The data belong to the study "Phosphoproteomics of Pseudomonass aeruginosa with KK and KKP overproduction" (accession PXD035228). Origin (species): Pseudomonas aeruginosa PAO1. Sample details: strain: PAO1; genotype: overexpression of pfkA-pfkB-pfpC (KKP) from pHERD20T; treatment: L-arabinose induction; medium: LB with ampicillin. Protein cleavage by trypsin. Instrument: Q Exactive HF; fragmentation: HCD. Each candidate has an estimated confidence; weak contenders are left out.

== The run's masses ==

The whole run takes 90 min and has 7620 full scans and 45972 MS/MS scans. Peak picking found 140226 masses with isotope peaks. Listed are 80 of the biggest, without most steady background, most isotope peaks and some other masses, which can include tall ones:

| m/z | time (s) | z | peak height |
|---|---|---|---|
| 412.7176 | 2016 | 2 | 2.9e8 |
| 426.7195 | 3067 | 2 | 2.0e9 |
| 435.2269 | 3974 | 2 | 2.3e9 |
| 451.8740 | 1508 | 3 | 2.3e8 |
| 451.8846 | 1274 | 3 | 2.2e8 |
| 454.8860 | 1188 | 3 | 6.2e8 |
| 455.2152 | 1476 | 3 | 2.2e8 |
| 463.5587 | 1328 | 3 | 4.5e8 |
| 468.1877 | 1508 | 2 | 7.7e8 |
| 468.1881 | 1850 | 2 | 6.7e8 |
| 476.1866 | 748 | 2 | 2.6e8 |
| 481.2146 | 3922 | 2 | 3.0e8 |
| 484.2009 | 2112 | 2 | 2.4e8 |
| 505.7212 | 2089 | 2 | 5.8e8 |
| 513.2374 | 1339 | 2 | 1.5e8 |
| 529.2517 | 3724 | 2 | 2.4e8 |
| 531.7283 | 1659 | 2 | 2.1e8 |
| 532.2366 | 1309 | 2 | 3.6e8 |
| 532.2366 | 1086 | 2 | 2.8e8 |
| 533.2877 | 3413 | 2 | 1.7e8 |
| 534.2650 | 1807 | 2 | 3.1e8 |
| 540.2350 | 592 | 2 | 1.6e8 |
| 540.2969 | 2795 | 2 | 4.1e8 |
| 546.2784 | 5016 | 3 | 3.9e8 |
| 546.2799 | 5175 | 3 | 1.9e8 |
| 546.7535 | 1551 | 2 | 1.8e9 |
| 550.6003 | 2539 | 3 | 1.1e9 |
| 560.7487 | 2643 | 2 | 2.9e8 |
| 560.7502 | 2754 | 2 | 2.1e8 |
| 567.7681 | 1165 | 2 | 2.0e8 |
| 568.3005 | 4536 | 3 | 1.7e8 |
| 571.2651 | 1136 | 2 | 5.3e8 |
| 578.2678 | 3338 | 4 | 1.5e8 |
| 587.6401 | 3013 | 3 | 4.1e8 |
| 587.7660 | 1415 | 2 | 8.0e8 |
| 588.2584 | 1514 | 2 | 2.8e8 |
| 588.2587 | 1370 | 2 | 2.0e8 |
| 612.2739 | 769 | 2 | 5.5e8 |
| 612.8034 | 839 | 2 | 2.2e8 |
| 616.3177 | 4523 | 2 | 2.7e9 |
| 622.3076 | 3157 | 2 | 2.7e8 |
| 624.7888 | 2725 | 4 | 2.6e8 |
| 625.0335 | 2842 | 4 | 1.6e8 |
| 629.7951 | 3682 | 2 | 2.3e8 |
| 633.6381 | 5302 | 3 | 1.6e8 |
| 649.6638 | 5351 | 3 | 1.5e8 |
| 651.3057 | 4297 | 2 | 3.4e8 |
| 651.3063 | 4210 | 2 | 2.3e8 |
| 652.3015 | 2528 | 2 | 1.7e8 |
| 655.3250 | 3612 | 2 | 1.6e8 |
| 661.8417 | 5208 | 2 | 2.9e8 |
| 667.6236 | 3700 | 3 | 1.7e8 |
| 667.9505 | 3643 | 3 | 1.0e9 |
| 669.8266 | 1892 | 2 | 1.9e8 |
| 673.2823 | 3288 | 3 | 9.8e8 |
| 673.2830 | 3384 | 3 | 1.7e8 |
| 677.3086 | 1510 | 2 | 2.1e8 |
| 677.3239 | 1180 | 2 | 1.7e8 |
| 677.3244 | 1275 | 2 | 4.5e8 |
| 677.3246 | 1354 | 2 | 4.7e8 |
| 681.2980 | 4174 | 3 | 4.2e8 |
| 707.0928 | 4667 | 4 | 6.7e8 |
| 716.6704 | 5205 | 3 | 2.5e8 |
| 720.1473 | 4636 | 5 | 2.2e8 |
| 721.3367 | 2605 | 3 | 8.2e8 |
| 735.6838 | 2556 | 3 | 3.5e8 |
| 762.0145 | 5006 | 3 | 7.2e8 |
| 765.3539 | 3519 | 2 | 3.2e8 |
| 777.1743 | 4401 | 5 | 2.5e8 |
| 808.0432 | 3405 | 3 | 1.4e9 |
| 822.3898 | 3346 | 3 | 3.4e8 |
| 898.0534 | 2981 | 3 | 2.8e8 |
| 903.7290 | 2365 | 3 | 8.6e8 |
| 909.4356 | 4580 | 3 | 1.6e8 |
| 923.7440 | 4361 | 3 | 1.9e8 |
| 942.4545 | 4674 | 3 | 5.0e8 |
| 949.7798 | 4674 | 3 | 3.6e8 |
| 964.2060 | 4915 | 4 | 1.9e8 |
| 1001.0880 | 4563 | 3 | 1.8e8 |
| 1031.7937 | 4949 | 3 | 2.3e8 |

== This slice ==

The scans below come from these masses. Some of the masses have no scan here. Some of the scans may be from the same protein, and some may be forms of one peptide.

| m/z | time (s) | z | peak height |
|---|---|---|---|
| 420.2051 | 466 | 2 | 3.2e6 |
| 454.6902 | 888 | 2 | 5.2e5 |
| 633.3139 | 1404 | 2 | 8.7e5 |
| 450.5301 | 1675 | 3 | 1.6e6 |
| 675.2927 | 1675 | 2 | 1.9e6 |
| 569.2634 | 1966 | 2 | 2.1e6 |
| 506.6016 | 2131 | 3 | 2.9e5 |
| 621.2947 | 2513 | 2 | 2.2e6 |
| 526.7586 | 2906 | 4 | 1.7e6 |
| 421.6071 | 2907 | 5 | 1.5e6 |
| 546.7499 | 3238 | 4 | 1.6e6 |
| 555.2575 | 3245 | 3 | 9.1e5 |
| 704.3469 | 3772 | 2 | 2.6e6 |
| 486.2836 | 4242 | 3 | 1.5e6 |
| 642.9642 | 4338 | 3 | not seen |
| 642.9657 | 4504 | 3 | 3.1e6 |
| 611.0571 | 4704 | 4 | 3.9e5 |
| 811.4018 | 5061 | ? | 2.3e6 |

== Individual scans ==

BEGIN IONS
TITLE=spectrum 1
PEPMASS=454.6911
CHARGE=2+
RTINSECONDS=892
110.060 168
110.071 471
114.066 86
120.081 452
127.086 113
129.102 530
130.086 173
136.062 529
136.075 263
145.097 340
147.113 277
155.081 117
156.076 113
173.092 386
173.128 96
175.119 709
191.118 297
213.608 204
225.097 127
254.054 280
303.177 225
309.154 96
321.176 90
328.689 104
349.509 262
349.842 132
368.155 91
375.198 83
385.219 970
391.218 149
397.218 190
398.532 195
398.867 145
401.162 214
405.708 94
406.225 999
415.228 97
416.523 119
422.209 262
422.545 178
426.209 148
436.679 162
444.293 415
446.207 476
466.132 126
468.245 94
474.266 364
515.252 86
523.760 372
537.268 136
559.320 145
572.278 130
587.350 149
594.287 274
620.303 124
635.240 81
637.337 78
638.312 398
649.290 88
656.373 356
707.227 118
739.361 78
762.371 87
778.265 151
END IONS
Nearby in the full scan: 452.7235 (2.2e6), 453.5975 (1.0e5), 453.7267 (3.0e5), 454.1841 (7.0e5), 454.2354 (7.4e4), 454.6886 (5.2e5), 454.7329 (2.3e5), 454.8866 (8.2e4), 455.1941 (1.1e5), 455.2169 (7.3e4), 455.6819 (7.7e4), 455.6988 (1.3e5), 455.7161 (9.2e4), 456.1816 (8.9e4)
Assigned peaks:
- y1 +K, 147.11
- y3 +SS, 321.18
- y4 +F, 468.25
- y5 +S[+79.9663], 635.24
- b2 +AT, 173.09
- y1-H2O, 129.10
- y1-NH3, 130.09
- y5-H3PO4, 537.27
- y6-H3PO4, 638.31
- y7-H3PO4, 739.36
- b2-H2O, 155.08
- a2, 145.10
- immonium F, 120.08
Rank 1: ATTS[+79.9663]FSSK (prob. 95%)
From: RNA polymerase sigma factor RpoS (rpoS, P45684)

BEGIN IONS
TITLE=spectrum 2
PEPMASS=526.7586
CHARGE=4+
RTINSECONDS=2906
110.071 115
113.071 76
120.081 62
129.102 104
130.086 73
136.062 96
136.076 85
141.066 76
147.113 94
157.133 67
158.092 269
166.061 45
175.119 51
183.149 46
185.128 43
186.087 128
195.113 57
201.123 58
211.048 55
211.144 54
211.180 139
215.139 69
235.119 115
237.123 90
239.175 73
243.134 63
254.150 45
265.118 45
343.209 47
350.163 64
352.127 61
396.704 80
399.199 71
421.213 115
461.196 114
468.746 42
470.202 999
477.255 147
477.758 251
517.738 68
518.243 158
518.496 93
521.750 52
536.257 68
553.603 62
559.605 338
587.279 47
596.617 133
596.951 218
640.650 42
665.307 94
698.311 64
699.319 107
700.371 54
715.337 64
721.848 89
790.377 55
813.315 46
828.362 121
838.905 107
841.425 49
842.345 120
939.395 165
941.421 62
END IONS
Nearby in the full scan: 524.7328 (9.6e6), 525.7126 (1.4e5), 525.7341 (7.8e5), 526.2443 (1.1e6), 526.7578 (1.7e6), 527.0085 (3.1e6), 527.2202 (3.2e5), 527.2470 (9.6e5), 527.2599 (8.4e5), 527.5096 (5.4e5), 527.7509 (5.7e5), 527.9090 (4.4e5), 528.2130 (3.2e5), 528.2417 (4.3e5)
Assigned peaks:
- y1 +K, 147.11
- y3 +HD, 399.20
- y4 +H, 536.26
- y5 +Y, 699.32
- y5 2+, 350.16
- y6 +E, 828.36
- y8 2+ +TL, 521.75
- y11 2+ +SAE, 665.31
- y12 2+ +I, 721.85
- y13 2+ +H, 790.38
- y14 2+ +P, 838.91
- y14 3+, 559.61
- b2 +NA, 186.09
- y1-H2O, 129.10
- y1-NH3, 130.09
- y4-H2O, 518.24
- a2, 158.09
- immonium H, 110.07
- immonium Y, 136.08
Rank 1: NALEPHISAETLEYHHDK (prob. 99%)
From: Superoxide dismutase [Fe] (sodB, P53641)

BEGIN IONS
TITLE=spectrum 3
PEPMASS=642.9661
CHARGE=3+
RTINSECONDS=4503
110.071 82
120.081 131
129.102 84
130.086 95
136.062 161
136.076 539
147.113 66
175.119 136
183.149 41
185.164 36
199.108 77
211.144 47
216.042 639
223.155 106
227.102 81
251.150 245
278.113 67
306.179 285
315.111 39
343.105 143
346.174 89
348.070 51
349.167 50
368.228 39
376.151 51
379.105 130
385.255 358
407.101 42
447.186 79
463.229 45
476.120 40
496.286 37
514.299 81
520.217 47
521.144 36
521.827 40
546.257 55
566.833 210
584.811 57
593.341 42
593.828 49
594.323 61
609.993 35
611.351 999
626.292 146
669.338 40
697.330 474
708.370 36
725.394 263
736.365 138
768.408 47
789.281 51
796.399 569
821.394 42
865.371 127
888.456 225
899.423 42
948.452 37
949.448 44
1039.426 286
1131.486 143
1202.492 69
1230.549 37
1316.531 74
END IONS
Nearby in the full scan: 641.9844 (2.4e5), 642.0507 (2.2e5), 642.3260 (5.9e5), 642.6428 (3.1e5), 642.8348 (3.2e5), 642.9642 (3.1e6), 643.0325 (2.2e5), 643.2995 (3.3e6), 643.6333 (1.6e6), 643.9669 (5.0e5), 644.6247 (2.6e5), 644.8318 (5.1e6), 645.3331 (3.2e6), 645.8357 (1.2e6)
Assigned peaks:
- y1 +R, 175.12
- y3 +PL, 385.26
- y4 +E, 514.30
- y5 +P, 611.35
- y5 2+, 306.18
- y6 +N, 725.39
- y7 +Y, 888.46
- y8 +Y[+79.9663], 1131.49
- y9 +V, 1230.55
- b2 +HL, 251.15
- b4 +PD, 463.23
- b5 +Y, 626.29
- b6 +A, 697.33
- b6 2+, 349.17
- b7 +V, 796.40
- b8 +Y[+79.9663], 1039.43
- b8 2+, 520.22
- b9 +Y, 1202.49
- b10 +N, 1316.53
- y3-NH3, 368.23
- y4-H2O, 496.29
- y5-H2O, 593.34
- y5-NH3, 594.32
- y6-NH3, 708.37
- a2, 223.16
- a6, 669.34
- a7, 768.41
- internal LP-CO, 183.15
- internal PE-CO, 199.11
- internal LP, 211.14
- internal PE, 227.10
- internal YN, 278.11
- internal VY[+79.9663]-CO, 315.11
- internal VY[+79.9663], 343.11
- internal PDY, 376.15
- internal Y[+79.9663]Y-CO, 379.11
- internal Y[+79.9663]Y, 407.10
- internal PDYA, 447.19
- internal Y[+79.9663]YN, 521.14
- internal PDYAV, 546.26
- internal PDYAVY[+79.9663], 789.28
- immonium H, 110.07
- immonium Y, 136.08
- immonium Y(ph), 216.04
Rank 1: HLPDYAVY[+79.9663]YNPEPLR (prob. 99%)
From: UspA domain-containing protein (PA3309, Q9HYT5)

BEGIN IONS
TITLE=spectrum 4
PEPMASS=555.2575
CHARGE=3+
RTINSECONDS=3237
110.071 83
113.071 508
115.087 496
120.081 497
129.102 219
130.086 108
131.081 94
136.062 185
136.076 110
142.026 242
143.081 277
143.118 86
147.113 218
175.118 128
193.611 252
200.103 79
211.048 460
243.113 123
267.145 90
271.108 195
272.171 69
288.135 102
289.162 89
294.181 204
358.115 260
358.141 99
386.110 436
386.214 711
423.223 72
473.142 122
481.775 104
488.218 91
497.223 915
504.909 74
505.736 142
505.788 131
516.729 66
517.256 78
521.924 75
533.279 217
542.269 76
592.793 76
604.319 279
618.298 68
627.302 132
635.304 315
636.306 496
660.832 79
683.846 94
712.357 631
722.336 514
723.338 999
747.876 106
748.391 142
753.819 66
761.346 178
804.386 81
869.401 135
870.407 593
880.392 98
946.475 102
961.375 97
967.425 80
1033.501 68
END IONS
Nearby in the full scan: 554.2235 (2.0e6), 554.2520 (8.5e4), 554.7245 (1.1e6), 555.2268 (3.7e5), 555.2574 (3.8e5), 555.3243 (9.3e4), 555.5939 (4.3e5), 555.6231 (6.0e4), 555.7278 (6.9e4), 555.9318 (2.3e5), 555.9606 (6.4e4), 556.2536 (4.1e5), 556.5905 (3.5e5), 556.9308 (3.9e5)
Assigned peaks:
- y1 +R, 175.12
- y3 +GG, 289.16
- y4 +P, 386.21
- y4 2+, 193.61
- y5 +F, 533.28
- y5 2+, 267.15
- y6 +A, 604.32
- y10, 946.48
- y11 2+ +H, 542.27
- y12 2+ +T, 592.79
- y15 2+ +GLS[+79.9663], 761.35
- b2 +AA, 143.08
- b3 +G, 200.10
- b10, 961.38
- y13-H3PO4 2+, 627.30
- y14-H3PO4 2+, 683.85
- y15-H3PO4 2+, 712.36
- y16-H3PO4 2+, 747.88
- b12-H3PO4, 1033.50
- b12-H3PO4 2+, 517.26
- a2, 115.09
- immonium H, 110.07
- immonium F, 120.08
Rank 1: AAGLS[+79.9663]THGGEVAFPGGR (prob. 85%); alternatively AAGLST[+79.9663]HGGEVAFPGGR (prob. 10%)
The fragments leave the site open.
From: Nudix hydrolase domain-containing protein (PA3754, Q9HXP1)

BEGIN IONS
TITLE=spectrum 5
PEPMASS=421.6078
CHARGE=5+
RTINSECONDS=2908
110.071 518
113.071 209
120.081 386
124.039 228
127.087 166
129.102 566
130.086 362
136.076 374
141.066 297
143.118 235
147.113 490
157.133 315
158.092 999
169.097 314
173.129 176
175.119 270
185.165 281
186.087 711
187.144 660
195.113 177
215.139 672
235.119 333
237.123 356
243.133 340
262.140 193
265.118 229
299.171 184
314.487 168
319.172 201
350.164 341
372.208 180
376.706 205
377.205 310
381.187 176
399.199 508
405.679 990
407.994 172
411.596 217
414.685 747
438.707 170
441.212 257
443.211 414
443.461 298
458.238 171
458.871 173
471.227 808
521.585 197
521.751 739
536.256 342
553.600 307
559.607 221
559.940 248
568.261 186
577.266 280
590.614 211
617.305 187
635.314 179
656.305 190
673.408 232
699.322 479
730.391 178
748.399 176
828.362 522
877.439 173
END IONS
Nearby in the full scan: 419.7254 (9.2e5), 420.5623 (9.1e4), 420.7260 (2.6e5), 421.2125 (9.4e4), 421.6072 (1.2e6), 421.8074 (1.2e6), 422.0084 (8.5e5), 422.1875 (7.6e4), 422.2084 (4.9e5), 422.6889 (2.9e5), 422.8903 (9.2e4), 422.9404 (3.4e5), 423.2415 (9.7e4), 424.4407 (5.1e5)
Same neutral mass as scan 2, at another charge and at about the same time. Shared peaks include scan 2's y1, y3, y4, y5, y5 2+, y6, y8 2+ and y14 3+.
Assigned peaks:
- y1 +K, 147.11
- y2 +D, 262.14
- y3 +H, 399.20
- y4 +H, 536.26
- y5 +Y, 699.32
- y5 2+, 350.16
- y6 +E, 828.36
- y6 2+, 414.69
- y7 2+ +L, 471.23
- y7 3+, 314.49
- y8 2+ +T, 521.75
- y14 3+, 559.61
- b2 +NA, 186.09
- b3 +L, 299.17
- y1-H2O, 129.10
- y1-NH3, 130.09
- y3-H2O, 381.19
- y6-H2O 2+, 405.68
- y9-H2O 2+, 577.27
- y11-H2O 2+, 656.31
- b9-H2O 2+, 458.24
- a2, 158.09
- internal TL-CO, 187.14
- internal TL, 215.14
- internal PH, 235.12
- internal LE, 243.13
- internal PHISAE, 635.31
- immonium H, 110.07
- immonium Y, 136.08
- y14 3+ iso1, 559.94
Rank 1: NALEPHISAETLEYHHDK (prob. 99%)
From: Superoxide dismutase [Fe] (sodB, P53641)

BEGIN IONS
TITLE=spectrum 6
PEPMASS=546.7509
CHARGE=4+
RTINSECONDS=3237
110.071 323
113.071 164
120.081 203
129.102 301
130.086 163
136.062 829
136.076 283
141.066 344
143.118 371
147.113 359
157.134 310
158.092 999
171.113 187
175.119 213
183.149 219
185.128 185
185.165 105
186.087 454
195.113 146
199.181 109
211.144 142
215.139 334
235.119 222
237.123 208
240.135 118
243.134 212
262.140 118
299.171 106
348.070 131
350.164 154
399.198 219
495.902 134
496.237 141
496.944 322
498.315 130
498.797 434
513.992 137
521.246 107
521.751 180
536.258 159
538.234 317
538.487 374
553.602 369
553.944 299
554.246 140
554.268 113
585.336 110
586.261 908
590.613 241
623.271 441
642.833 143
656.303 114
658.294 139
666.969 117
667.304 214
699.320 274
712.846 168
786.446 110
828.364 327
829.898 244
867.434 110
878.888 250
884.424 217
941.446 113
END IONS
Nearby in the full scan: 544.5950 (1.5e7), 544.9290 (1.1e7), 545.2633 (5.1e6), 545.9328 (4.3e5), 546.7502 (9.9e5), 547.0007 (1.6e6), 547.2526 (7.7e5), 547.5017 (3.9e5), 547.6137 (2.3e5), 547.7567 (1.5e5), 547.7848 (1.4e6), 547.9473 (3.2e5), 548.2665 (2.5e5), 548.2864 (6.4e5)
Relative to scan 2, the neutral mass is about 79.97 Da heavier. Shared peaks include scan 2's b2, y1, y3, y4, y5, y5 2+, y6 and y8 2+. Moved by the same mass, divided by the ion's charge: that scan's y14 2+ to 878.89.
Assigned peaks:
- y1 +K, 147.11
- y2 +D, 262.14
- y3 +H, 399.20
- y4 +H, 536.26
- y5 +Y, 699.32
- y5 2+, 350.16
- y6 +E, 828.36
- y7 +L, 941.45
- y8 2+ +T, 521.75
- y14 2+, 878.89
- y16 3+ +LE, 666.97
- b2 +NA, 186.09
- b3 +L, 299.17
- y1-H2O, 129.10
- y1-NH3, 130.09
- y11-H3PO4 2+, 656.30
- y12-H3PO4 2+, 712.85
- y14-H3PO4 2+, 829.90
- a2, 158.09
- immonium H, 110.07
- immonium Y, 136.08
- y16 3+ iso1, 667.30
Rank 1: NALEPHIS[+79.9663]AETLEYHHDK (prob. 98%)
From: Superoxide dismutase [Fe] (sodB, P53641)

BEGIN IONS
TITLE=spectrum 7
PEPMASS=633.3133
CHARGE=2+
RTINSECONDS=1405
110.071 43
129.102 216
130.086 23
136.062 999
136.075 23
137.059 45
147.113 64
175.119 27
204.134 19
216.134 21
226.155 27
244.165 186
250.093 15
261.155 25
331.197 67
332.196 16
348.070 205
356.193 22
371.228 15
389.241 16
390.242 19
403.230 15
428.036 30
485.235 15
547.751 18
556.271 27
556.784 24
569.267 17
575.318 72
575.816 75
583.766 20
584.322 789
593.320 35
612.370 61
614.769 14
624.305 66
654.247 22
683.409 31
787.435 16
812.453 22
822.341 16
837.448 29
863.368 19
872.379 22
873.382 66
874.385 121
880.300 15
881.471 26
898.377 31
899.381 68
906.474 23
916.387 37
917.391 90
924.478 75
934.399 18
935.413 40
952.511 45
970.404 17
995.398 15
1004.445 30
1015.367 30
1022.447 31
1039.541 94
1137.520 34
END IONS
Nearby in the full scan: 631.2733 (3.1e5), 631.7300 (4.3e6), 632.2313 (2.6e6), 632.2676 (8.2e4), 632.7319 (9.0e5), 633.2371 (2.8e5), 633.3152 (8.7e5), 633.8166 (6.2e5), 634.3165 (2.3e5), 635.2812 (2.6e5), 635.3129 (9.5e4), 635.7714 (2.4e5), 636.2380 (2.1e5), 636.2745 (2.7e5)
Assigned peaks:
- y1 +K, 147.11
- y2 +P, 244.17
- y3 +S, 331.20
- y6 +PAL, 612.37
- y7 +A, 683.41
- y8 +E, 812.45
- y11 +SAS[+79.9663], 1137.52
- y11 2+, 569.27
- b2 +KS, 216.13
- b6, 654.25
- b8 +PA, 822.34
- b9 +L, 935.41
- b10 +S, 1022.45
- y1-H2O, 129.10
- y1-NH3, 130.09
- y2-H2O, 226.16
- y9-H3PO4, 881.47
- y10-H3PO4, 952.51
- y11-H3PO4, 1039.54
- b4-H3PO4, 356.19
- b5-H3PO4, 485.24
- b6-H3PO4, 556.27
- b9-H3PO4, 837.45
- b10-H3PO4, 924.48
- b10-H2O, 1004.45
- prec-H3PO4 2+, 584.32
- prec-H2O 2+, 624.31
Rank 1: KSAS[+79.9663]EAPALSPK (prob. 99%)
From: DNA topoisomerase 1 (topA, Q9HZJ5)

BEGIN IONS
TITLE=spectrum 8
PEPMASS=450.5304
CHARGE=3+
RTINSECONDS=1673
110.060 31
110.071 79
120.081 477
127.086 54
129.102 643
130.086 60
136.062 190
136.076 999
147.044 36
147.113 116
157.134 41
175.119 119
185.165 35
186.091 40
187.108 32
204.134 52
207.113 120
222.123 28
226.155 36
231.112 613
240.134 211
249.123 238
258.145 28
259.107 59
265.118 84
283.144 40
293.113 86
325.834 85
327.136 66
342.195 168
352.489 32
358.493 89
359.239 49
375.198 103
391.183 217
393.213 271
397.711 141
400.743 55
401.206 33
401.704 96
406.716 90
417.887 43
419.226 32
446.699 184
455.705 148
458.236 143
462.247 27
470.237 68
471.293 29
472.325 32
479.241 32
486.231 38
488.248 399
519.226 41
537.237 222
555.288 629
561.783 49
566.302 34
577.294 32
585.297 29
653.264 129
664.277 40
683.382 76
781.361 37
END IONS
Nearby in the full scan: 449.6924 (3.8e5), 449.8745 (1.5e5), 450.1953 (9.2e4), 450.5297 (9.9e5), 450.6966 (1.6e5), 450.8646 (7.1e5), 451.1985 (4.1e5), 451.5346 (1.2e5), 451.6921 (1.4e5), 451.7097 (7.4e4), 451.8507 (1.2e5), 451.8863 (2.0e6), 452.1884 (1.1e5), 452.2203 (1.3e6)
Assigned peaks:
- y1 +R, 175.12
- y3 +AE, 375.20
- y5 +PT[+79.9663], 653.26
- y5 2+, 327.14
- y6 +K, 781.36
- y6 2+, 391.18
- y7 2+ +E, 455.71
- y8 2+ +Y, 537.24
- y8 3+, 358.49
- y4-H3PO4, 458.24
- y5-H3PO4, 555.29
- y6-H3PO4, 683.38
- y6-H3PO4 2+, 342.20
- y7-H3PO4 2+, 406.72
- y7-H2O 2+, 446.70
- y8-H3PO4 2+, 488.25
- y9-H3PO4 2+, 561.78
- b2-H2O, 259.11
- a2, 249.12
- internal KP, 226.16
- internal EK-H2O, 240.13
- internal EK, 258.15
- internal YE-CO, 265.12
- internal YE, 293.11
- immonium F, 120.08
- immonium Y, 136.08
Rank 1: EFYEKPT[+79.9663]AER (prob. 99%)
From: Small ribosomal subunit protein bS21 (rpsU, Q9I5V8)

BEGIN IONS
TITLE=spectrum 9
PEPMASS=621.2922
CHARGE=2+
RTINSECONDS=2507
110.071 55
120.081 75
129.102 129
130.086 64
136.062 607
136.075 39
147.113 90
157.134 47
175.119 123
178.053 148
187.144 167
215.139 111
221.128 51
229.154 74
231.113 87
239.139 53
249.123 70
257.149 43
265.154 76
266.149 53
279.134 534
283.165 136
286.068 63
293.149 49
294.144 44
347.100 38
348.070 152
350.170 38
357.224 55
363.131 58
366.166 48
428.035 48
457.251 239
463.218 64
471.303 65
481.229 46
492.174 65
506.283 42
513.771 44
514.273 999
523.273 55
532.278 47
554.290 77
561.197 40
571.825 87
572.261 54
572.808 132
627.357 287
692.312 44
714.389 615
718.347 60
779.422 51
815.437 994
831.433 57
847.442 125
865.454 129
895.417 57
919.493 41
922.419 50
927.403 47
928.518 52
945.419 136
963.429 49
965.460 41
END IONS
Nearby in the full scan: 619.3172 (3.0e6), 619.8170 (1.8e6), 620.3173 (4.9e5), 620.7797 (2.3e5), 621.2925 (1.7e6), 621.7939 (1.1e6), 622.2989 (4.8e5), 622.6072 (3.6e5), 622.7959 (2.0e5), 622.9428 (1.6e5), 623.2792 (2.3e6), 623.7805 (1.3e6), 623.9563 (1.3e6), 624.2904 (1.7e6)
Assigned peaks:
- y1 +R, 175.12
- y4 +PAN, 457.25
- y5 +G, 514.27
- y6 +I, 627.36
- y7 +S, 714.39
- y8 +T, 815.44
- y9 +L, 928.52
- y10-H3PO4 2+, 506.28
- internal LT-CO, 187.14
- internal LT, 215.14
Rank 1: MT[+79.9663]LTSIGPANR selected as M+1 (prob. 99%)
From: NADH-quinone oxidoreductase subunit F (nuoF, Q9I0J7)

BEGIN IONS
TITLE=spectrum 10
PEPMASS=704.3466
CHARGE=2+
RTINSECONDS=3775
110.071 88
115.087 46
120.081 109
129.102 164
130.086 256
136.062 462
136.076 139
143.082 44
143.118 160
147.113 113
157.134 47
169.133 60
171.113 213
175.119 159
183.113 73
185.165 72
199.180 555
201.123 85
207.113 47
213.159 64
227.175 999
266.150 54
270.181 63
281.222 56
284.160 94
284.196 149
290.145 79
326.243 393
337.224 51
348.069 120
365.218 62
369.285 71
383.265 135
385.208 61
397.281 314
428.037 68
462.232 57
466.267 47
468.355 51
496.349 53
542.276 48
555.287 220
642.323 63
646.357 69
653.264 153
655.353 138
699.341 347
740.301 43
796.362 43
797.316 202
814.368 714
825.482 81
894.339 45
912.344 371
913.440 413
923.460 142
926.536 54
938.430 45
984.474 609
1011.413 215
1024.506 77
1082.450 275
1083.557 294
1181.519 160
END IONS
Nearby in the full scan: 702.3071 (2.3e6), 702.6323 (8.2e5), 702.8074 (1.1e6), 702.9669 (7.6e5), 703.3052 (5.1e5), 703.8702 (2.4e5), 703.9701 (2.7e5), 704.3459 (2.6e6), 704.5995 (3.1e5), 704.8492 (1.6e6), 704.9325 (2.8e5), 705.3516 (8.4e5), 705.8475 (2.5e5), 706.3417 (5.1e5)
Assigned peaks:
- y1 +R, 175.12
- y2 +D, 290.15
- y5 +PVS[+79.9663], 653.26
- y6 +S, 740.30
- y7 +G, 797.32
- y8 +D, 912.34
- y9 +V, 1011.41
- y10 +A, 1082.45
- y11 +V, 1181.52
- b2 +IL, 227.18
- b3 +V, 326.24
- b4 +A, 397.28
- b5 +V, 496.35
- y5-H3PO4, 555.29
- y6-H3PO4, 642.32
- y7-H3PO4, 699.34
- y8-H3PO4, 814.37
- y8-H2O, 894.34
- y9-H3PO4, 913.44
- y10-H3PO4, 984.47
- y11-H3PO4 2+, 542.28
- a2, 199.18
- a4, 369.29
- a5, 468.36
- prec-H3PO4 2+, 655.35
- internal VA-CO, 143.12
- internal VA, 171.11
- internal LV-CO, 185.17
- internal LV, 213.16
- internal SPV-H2O, 266.15
- internal VAV, 270.18
- internal SPV, 284.16
- internal LVA, 284.20
- internal LVAV, 383.27
- internal VAVD, 385.21
Rank 1: ILVAVDGSPVS[+79.9663]DR (prob. 98%)
From: UspA domain-containing protein (PA3309, Q9HYT5)

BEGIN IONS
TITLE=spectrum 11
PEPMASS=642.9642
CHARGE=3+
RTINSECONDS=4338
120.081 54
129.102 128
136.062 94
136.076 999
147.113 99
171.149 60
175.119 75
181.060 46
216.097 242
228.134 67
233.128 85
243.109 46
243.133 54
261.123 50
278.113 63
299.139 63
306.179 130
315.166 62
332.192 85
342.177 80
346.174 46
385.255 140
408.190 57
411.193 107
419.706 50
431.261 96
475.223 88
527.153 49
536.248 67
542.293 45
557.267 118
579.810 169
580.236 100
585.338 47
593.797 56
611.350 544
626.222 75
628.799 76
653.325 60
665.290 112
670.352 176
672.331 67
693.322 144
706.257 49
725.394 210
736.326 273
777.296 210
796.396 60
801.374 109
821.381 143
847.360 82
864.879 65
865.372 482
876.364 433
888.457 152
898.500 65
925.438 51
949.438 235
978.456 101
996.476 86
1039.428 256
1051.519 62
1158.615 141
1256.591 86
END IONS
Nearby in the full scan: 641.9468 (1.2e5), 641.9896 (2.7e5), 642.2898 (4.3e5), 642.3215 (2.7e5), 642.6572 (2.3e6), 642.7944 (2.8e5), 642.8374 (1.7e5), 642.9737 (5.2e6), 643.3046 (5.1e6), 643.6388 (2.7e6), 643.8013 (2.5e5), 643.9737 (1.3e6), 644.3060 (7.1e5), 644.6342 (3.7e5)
The same precursor as scan 3, but 3 min earlier. A modification may sit on another residue here, which would move the fragments between the two sites. Shared peaks include scan 3's b8, y1, y3, y5, y5 2+, y6 and y7.
Assigned peaks:
- y1 +R, 175.12
- y3 +PL, 385.26
- y5 +PE, 611.35
- y5 2+, 306.18
- y6 +N, 725.39
- y7 +Y, 888.46
- y8 +Y, 1051.52
- b5, 706.26
- b6 +A, 777.30
- b7 +V, 876.36
- b8 +Y, 1039.43
- internal PDY[+79.9663]A, 527.15
- internal PDY[+79.9663]AV, 626.22
- immonium Y, 136.08
Rank 1: HLPDY[+79.9663]AVYYNPEPLR (prob. 99%)
From: UspA domain-containing protein (PA3309, Q9HYT5)

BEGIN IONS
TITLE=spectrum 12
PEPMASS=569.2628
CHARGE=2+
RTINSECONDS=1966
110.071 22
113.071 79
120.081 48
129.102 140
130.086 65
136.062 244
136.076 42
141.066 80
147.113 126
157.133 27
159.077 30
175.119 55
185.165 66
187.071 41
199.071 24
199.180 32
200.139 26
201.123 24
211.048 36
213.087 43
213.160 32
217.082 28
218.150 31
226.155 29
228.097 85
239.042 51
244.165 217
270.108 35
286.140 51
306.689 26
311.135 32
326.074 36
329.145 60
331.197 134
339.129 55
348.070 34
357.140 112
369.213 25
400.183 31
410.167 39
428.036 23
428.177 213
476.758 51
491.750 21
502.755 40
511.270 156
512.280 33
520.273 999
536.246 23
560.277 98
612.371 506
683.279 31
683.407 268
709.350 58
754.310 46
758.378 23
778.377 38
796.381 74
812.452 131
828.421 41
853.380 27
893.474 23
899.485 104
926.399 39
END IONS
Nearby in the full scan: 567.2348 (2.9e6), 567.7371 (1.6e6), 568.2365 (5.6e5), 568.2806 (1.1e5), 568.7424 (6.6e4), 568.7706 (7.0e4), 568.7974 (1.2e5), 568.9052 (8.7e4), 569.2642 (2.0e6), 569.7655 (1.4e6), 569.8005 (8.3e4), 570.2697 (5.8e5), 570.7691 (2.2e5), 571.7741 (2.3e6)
Relative to scan 7, this peptide measures about 128.10 Da lighter. Shared peaks include scan 7's y1, y2, y3, y6, y7 and y8.
Assigned peaks:
- y1 +K, 147.11
- y2 +P, 244.17
- y3 +S, 331.20
- y6 +PAL, 612.37
- y6 2+, 306.69
- y7 +A, 683.41
- y8 +E, 812.45
- y9 +S, 899.49
- b2 +S[+79.9663]A, 239.04
- b3 +S, 326.07
- y1-H2O, 129.10
- y1-NH3, 130.09
- y2-H2O, 226.16
- y10-H2O 2+, 476.76
- b2-H3PO4, 141.07
- b3-H3PO4, 228.10
- b4-H3PO4, 357.14
- b5-H3PO4, 428.18
- b8-H3PO4, 709.35
- b9-H3PO4, 796.38
- a2, 211.05
- prec-H3PO4 2+, 520.27
- internal AS, 159.08
- internal SE-H2O, 199.07
- internal LS, 201.12
- internal SE, 217.08
- internal PALS, 369.21
Rank 1: S[+79.9663]ASEAPALSPK (prob. 98%)
From: DNA topoisomerase 1 (topA, Q9HZJ5)

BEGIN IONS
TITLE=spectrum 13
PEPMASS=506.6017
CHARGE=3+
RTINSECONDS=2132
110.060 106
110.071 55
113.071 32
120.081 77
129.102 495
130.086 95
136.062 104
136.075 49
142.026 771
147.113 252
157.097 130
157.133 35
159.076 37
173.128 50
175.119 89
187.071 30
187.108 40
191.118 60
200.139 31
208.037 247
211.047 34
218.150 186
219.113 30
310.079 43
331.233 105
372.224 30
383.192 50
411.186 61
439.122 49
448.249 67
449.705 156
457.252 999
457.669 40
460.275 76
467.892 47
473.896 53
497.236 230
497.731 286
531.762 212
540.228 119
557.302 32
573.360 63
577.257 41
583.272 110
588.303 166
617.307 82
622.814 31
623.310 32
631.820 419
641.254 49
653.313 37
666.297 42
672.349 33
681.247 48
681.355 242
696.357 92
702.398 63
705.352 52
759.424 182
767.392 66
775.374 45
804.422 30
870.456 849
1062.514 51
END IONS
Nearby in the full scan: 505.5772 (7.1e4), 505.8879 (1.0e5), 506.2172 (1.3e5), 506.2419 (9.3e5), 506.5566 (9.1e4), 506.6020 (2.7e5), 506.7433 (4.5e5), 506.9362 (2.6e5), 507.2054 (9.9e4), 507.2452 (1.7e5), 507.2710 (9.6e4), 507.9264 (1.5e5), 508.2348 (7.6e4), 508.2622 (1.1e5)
Assigned peaks:
- y1 +R, 175.12
- y5, 577.26
- y6 +K, 705.35
- y7 +V, 804.42
- y10 +SGN, 1062.51
- y10 2+, 531.76
- y11 2+ +L, 588.30
- y12 2+ +S, 631.82
- y13 2+ +V, 681.36
- b2 +GV, 157.10
- b14 2+, 672.35
- y12-H2O 2+, 622.81
- y12-NH3 2+, 623.31
- a2, 129.10
Rank 1: GVVSLSGNVKSDAER (prob. 99%)
From: Osmotically-inducible protein Y (PA4739, Q9HV60)

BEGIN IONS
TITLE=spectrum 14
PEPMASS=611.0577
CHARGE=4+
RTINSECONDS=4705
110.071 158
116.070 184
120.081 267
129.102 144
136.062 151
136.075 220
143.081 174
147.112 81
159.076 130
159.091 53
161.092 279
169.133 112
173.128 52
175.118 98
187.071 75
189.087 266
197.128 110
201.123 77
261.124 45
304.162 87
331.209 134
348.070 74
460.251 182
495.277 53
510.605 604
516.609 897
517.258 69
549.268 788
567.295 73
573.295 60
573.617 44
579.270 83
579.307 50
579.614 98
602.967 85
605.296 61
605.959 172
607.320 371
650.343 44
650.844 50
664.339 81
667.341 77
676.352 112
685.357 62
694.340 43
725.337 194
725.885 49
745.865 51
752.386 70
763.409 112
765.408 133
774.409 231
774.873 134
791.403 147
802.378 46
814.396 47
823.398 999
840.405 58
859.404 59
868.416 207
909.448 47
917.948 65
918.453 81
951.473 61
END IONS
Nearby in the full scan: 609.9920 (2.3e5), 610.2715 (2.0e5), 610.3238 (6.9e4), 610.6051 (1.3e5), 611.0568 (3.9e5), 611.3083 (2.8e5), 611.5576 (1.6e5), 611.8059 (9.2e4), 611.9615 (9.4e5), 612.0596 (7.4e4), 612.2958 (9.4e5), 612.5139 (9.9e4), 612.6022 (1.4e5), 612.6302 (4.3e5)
Assigned peaks:
- y1 +R, 175.12
- y3 +GV, 331.21
- y4 +E, 460.25
- y5 +F, 607.32
- y5 2+, 304.16
- y7 +GV, 763.41
- y9 +GM, 951.47
- y20 3+, 752.39
- b2 +DA, 187.07
- b12 2+, 664.34
- b13 2+ +Y, 745.87
- b16 2+ +GMG, 868.42
- b16 3+, 579.27
- b17 2+ +V, 917.95
- b16-H2O 2+, 859.40
- a2, 159.08
- immonium H, 110.07
- immonium F, 120.08
- immonium Y, 136.08
- b17 2+ iso1, 918.45
Rank 1: DATTHVLTHTLHYGMGVFEGVR (prob. 90%)
From: Branched-chain-amino-acid aminotransferase (ilvE, O86428)

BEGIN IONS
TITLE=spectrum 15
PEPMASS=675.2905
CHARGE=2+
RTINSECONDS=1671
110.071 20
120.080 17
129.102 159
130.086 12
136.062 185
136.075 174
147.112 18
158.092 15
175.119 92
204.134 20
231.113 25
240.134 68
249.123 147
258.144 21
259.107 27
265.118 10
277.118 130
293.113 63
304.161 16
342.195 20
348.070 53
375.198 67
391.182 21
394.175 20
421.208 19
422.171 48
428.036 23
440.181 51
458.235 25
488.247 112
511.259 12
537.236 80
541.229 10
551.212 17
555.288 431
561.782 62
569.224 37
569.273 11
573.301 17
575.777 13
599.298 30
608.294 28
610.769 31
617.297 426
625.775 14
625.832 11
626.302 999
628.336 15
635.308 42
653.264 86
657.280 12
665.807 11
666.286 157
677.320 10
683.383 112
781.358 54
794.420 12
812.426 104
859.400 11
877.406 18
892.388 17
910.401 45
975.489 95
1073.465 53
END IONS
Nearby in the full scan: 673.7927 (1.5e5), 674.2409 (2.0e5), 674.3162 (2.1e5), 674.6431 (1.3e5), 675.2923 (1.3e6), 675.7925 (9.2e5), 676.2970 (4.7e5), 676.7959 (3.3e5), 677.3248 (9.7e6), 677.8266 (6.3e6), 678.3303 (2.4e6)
Same neutral mass as scan 8, at another charge and at about the same time. Shared peaks include that scan's y1, y3, y5, y6, y6 2+ and y8 2+.
Assigned peaks:
- y1 +R, 175.12
- y2 +E, 304.16
- y3 +A, 375.20
- y5 +PT[+79.9663], 653.26
- y6 +K, 781.36
- y6 2+, 391.18
- y7 +E, 910.40
- y8 +Y, 1073.47
- y8 2+, 537.24
- y9 2+ +F, 610.77
- b2 +EF, 277.12
- b3 +Y, 440.18
- b4 +E, 569.22
- y1-NH3, 158.09
- y4-H3PO4, 458.24
- y5-H3PO4, 555.29
- y6-H3PO4, 683.38
- y6-H3PO4 2+, 342.20
- y7-H3PO4, 812.43
- y7-H2O, 892.39
- y8-H3PO4, 975.49
- y8-H3PO4 2+, 488.25
- y9-H3PO4 2+, 561.78
- b2-H2O, 259.11
- b3-H2O, 422.17
- b4-H2O, 551.21
- b7-H3PO4, 877.41
- a2, 249.12
- a4, 541.23
- prec-H3PO4 2+, 626.30
- prec-H2O 2+, 666.29
- internal EK-H2O, 240.13
- internal EK, 258.14
- internal YE-CO, 265.12
- internal YE, 293.11
- internal YEK, 421.21
- immonium F, 120.08
- immonium Y, 136.08
Rank 1: EFYEKPT[+79.9663]AER (prob. 99%)
From: Small ribosomal subunit protein bS21 (rpsU, Q9I5V8)

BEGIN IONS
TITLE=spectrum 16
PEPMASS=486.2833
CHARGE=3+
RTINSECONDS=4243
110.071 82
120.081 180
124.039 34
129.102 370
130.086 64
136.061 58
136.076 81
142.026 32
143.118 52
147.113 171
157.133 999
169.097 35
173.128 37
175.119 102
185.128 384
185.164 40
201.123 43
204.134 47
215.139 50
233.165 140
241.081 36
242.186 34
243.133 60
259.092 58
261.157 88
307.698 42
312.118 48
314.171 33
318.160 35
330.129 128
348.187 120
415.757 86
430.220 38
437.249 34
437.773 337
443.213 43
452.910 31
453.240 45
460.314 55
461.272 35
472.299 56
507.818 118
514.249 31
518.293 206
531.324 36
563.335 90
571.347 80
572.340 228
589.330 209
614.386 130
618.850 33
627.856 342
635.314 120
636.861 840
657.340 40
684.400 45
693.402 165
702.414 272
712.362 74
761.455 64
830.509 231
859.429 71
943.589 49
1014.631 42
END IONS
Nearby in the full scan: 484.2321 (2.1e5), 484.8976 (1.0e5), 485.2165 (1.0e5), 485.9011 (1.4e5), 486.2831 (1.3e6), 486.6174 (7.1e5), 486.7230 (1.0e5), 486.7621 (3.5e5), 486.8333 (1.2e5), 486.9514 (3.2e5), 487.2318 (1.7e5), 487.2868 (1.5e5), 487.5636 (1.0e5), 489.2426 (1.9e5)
Assigned peaks:
- y1 +K, 147.11
- y2 +G, 204.13
- y3 +G, 261.16
- y4 +S, 348.19
- y5 +L, 461.27
- y6 +G, 518.29
- y7 +A, 589.33
- y8 +L, 702.41
- y9 +K, 830.51
- y9 2+, 415.76
- y10 +I, 943.59
- y10 2+, 472.30
- y11 +A, 1014.63
- y11 2+, 507.82
- y12 2+ +E, 572.34
- y13 2+ +E, 636.86
- y14 2+ +L, 693.40
- b2 +AL, 185.13
- b3 +E, 314.17
- b4 +E, 443.21
- b5 +A, 514.25
- y1-H2O, 129.10
- y1-NH3, 130.09
- y8-H2O, 684.40
- y12-H2O 2+, 563.34
- y13-H2O 2+, 627.86
- b13-NH3 2+, 618.85
- a2, 157.13
- internal LS-CO, 173.13
- internal LS, 201.12
- internal LE-CO, 215.14
- internal EE-H2O, 241.08
- internal IK, 242.19
- internal LE, 243.13
- internal EE, 259.09
- internal EEA-H2O, 312.12
- internal EEA, 330.13
Rank 1: ALEEAIKLAGLSGGK (prob. 99%)
From: UspA domain-containing protein (PA3309, Q9HYT5)

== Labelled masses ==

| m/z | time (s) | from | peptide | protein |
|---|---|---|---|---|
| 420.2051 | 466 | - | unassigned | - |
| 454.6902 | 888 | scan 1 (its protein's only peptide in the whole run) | ATTS[+79.9663]FSSK | rpoS (rests on one peptide) |
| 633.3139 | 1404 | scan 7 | KSAS[+79.9663]EAPALSPK | topA |
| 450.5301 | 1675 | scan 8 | EFYEKPT[+79.9663]AER | rpsU |
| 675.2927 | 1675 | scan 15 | EFYEKPT[+79.9663]AER | rpsU |
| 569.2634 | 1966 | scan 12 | S[+79.9663]ASEAPALSPK | topA |
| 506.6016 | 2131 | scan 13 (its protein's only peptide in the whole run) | GVVSLSGNVKSDAER | Osmotically-inducible protein Y (Q9HV60) (rests on one peptide) |
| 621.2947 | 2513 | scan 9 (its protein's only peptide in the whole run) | MT[+79.9663]LTSIGPANR selected as M+1 | nuoF (rests on one peptide) |
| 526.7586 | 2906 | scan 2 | NALEPHISAETLEYHHDK | sodB |
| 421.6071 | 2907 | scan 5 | NALEPHISAETLEYHHDK | sodB |
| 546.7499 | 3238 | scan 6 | NALEPHIS[+79.9663]AETLEYHHDK | sodB |
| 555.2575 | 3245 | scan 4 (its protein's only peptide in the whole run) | AAGLS[+79.9663]THGGEVAFPGGR (site uncertain) | Nudix hydrolase domain-containing protein (Q9HXP1) (rests on one peptide) |
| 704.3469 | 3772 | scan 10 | ILVAVDGSPVS[+79.9663]DR | UspA domain-containing protein (Q9HYT5) |
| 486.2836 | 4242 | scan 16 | ALEEAIKLAGLSGGK | UspA domain-containing protein (Q9HYT5) |
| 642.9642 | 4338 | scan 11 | HLPDY[+79.9663]AVYYNPEPLR | UspA domain-containing protein (Q9HYT5) |
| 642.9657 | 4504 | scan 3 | HLPDYAVY[+79.9663]YNPEPLR | UspA domain-containing protein (Q9HYT5) |
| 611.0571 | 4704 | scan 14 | DATTHVLTHTLHYGMGVFEGVR | ilvE |
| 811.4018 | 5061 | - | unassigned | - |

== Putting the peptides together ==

- Scans 3, 10, 11 and 16: 3 peptides of UspA domain-containing protein (PA3309, Q9HYT5). These scans cover residues 5-32 and 45-59 of its 151 residues.
- Scans 7 and 12: 2 peptides of DNA topoisomerase 1 (topA, Q9HZJ5). These scans cover residues 54-65 of its 868 residues.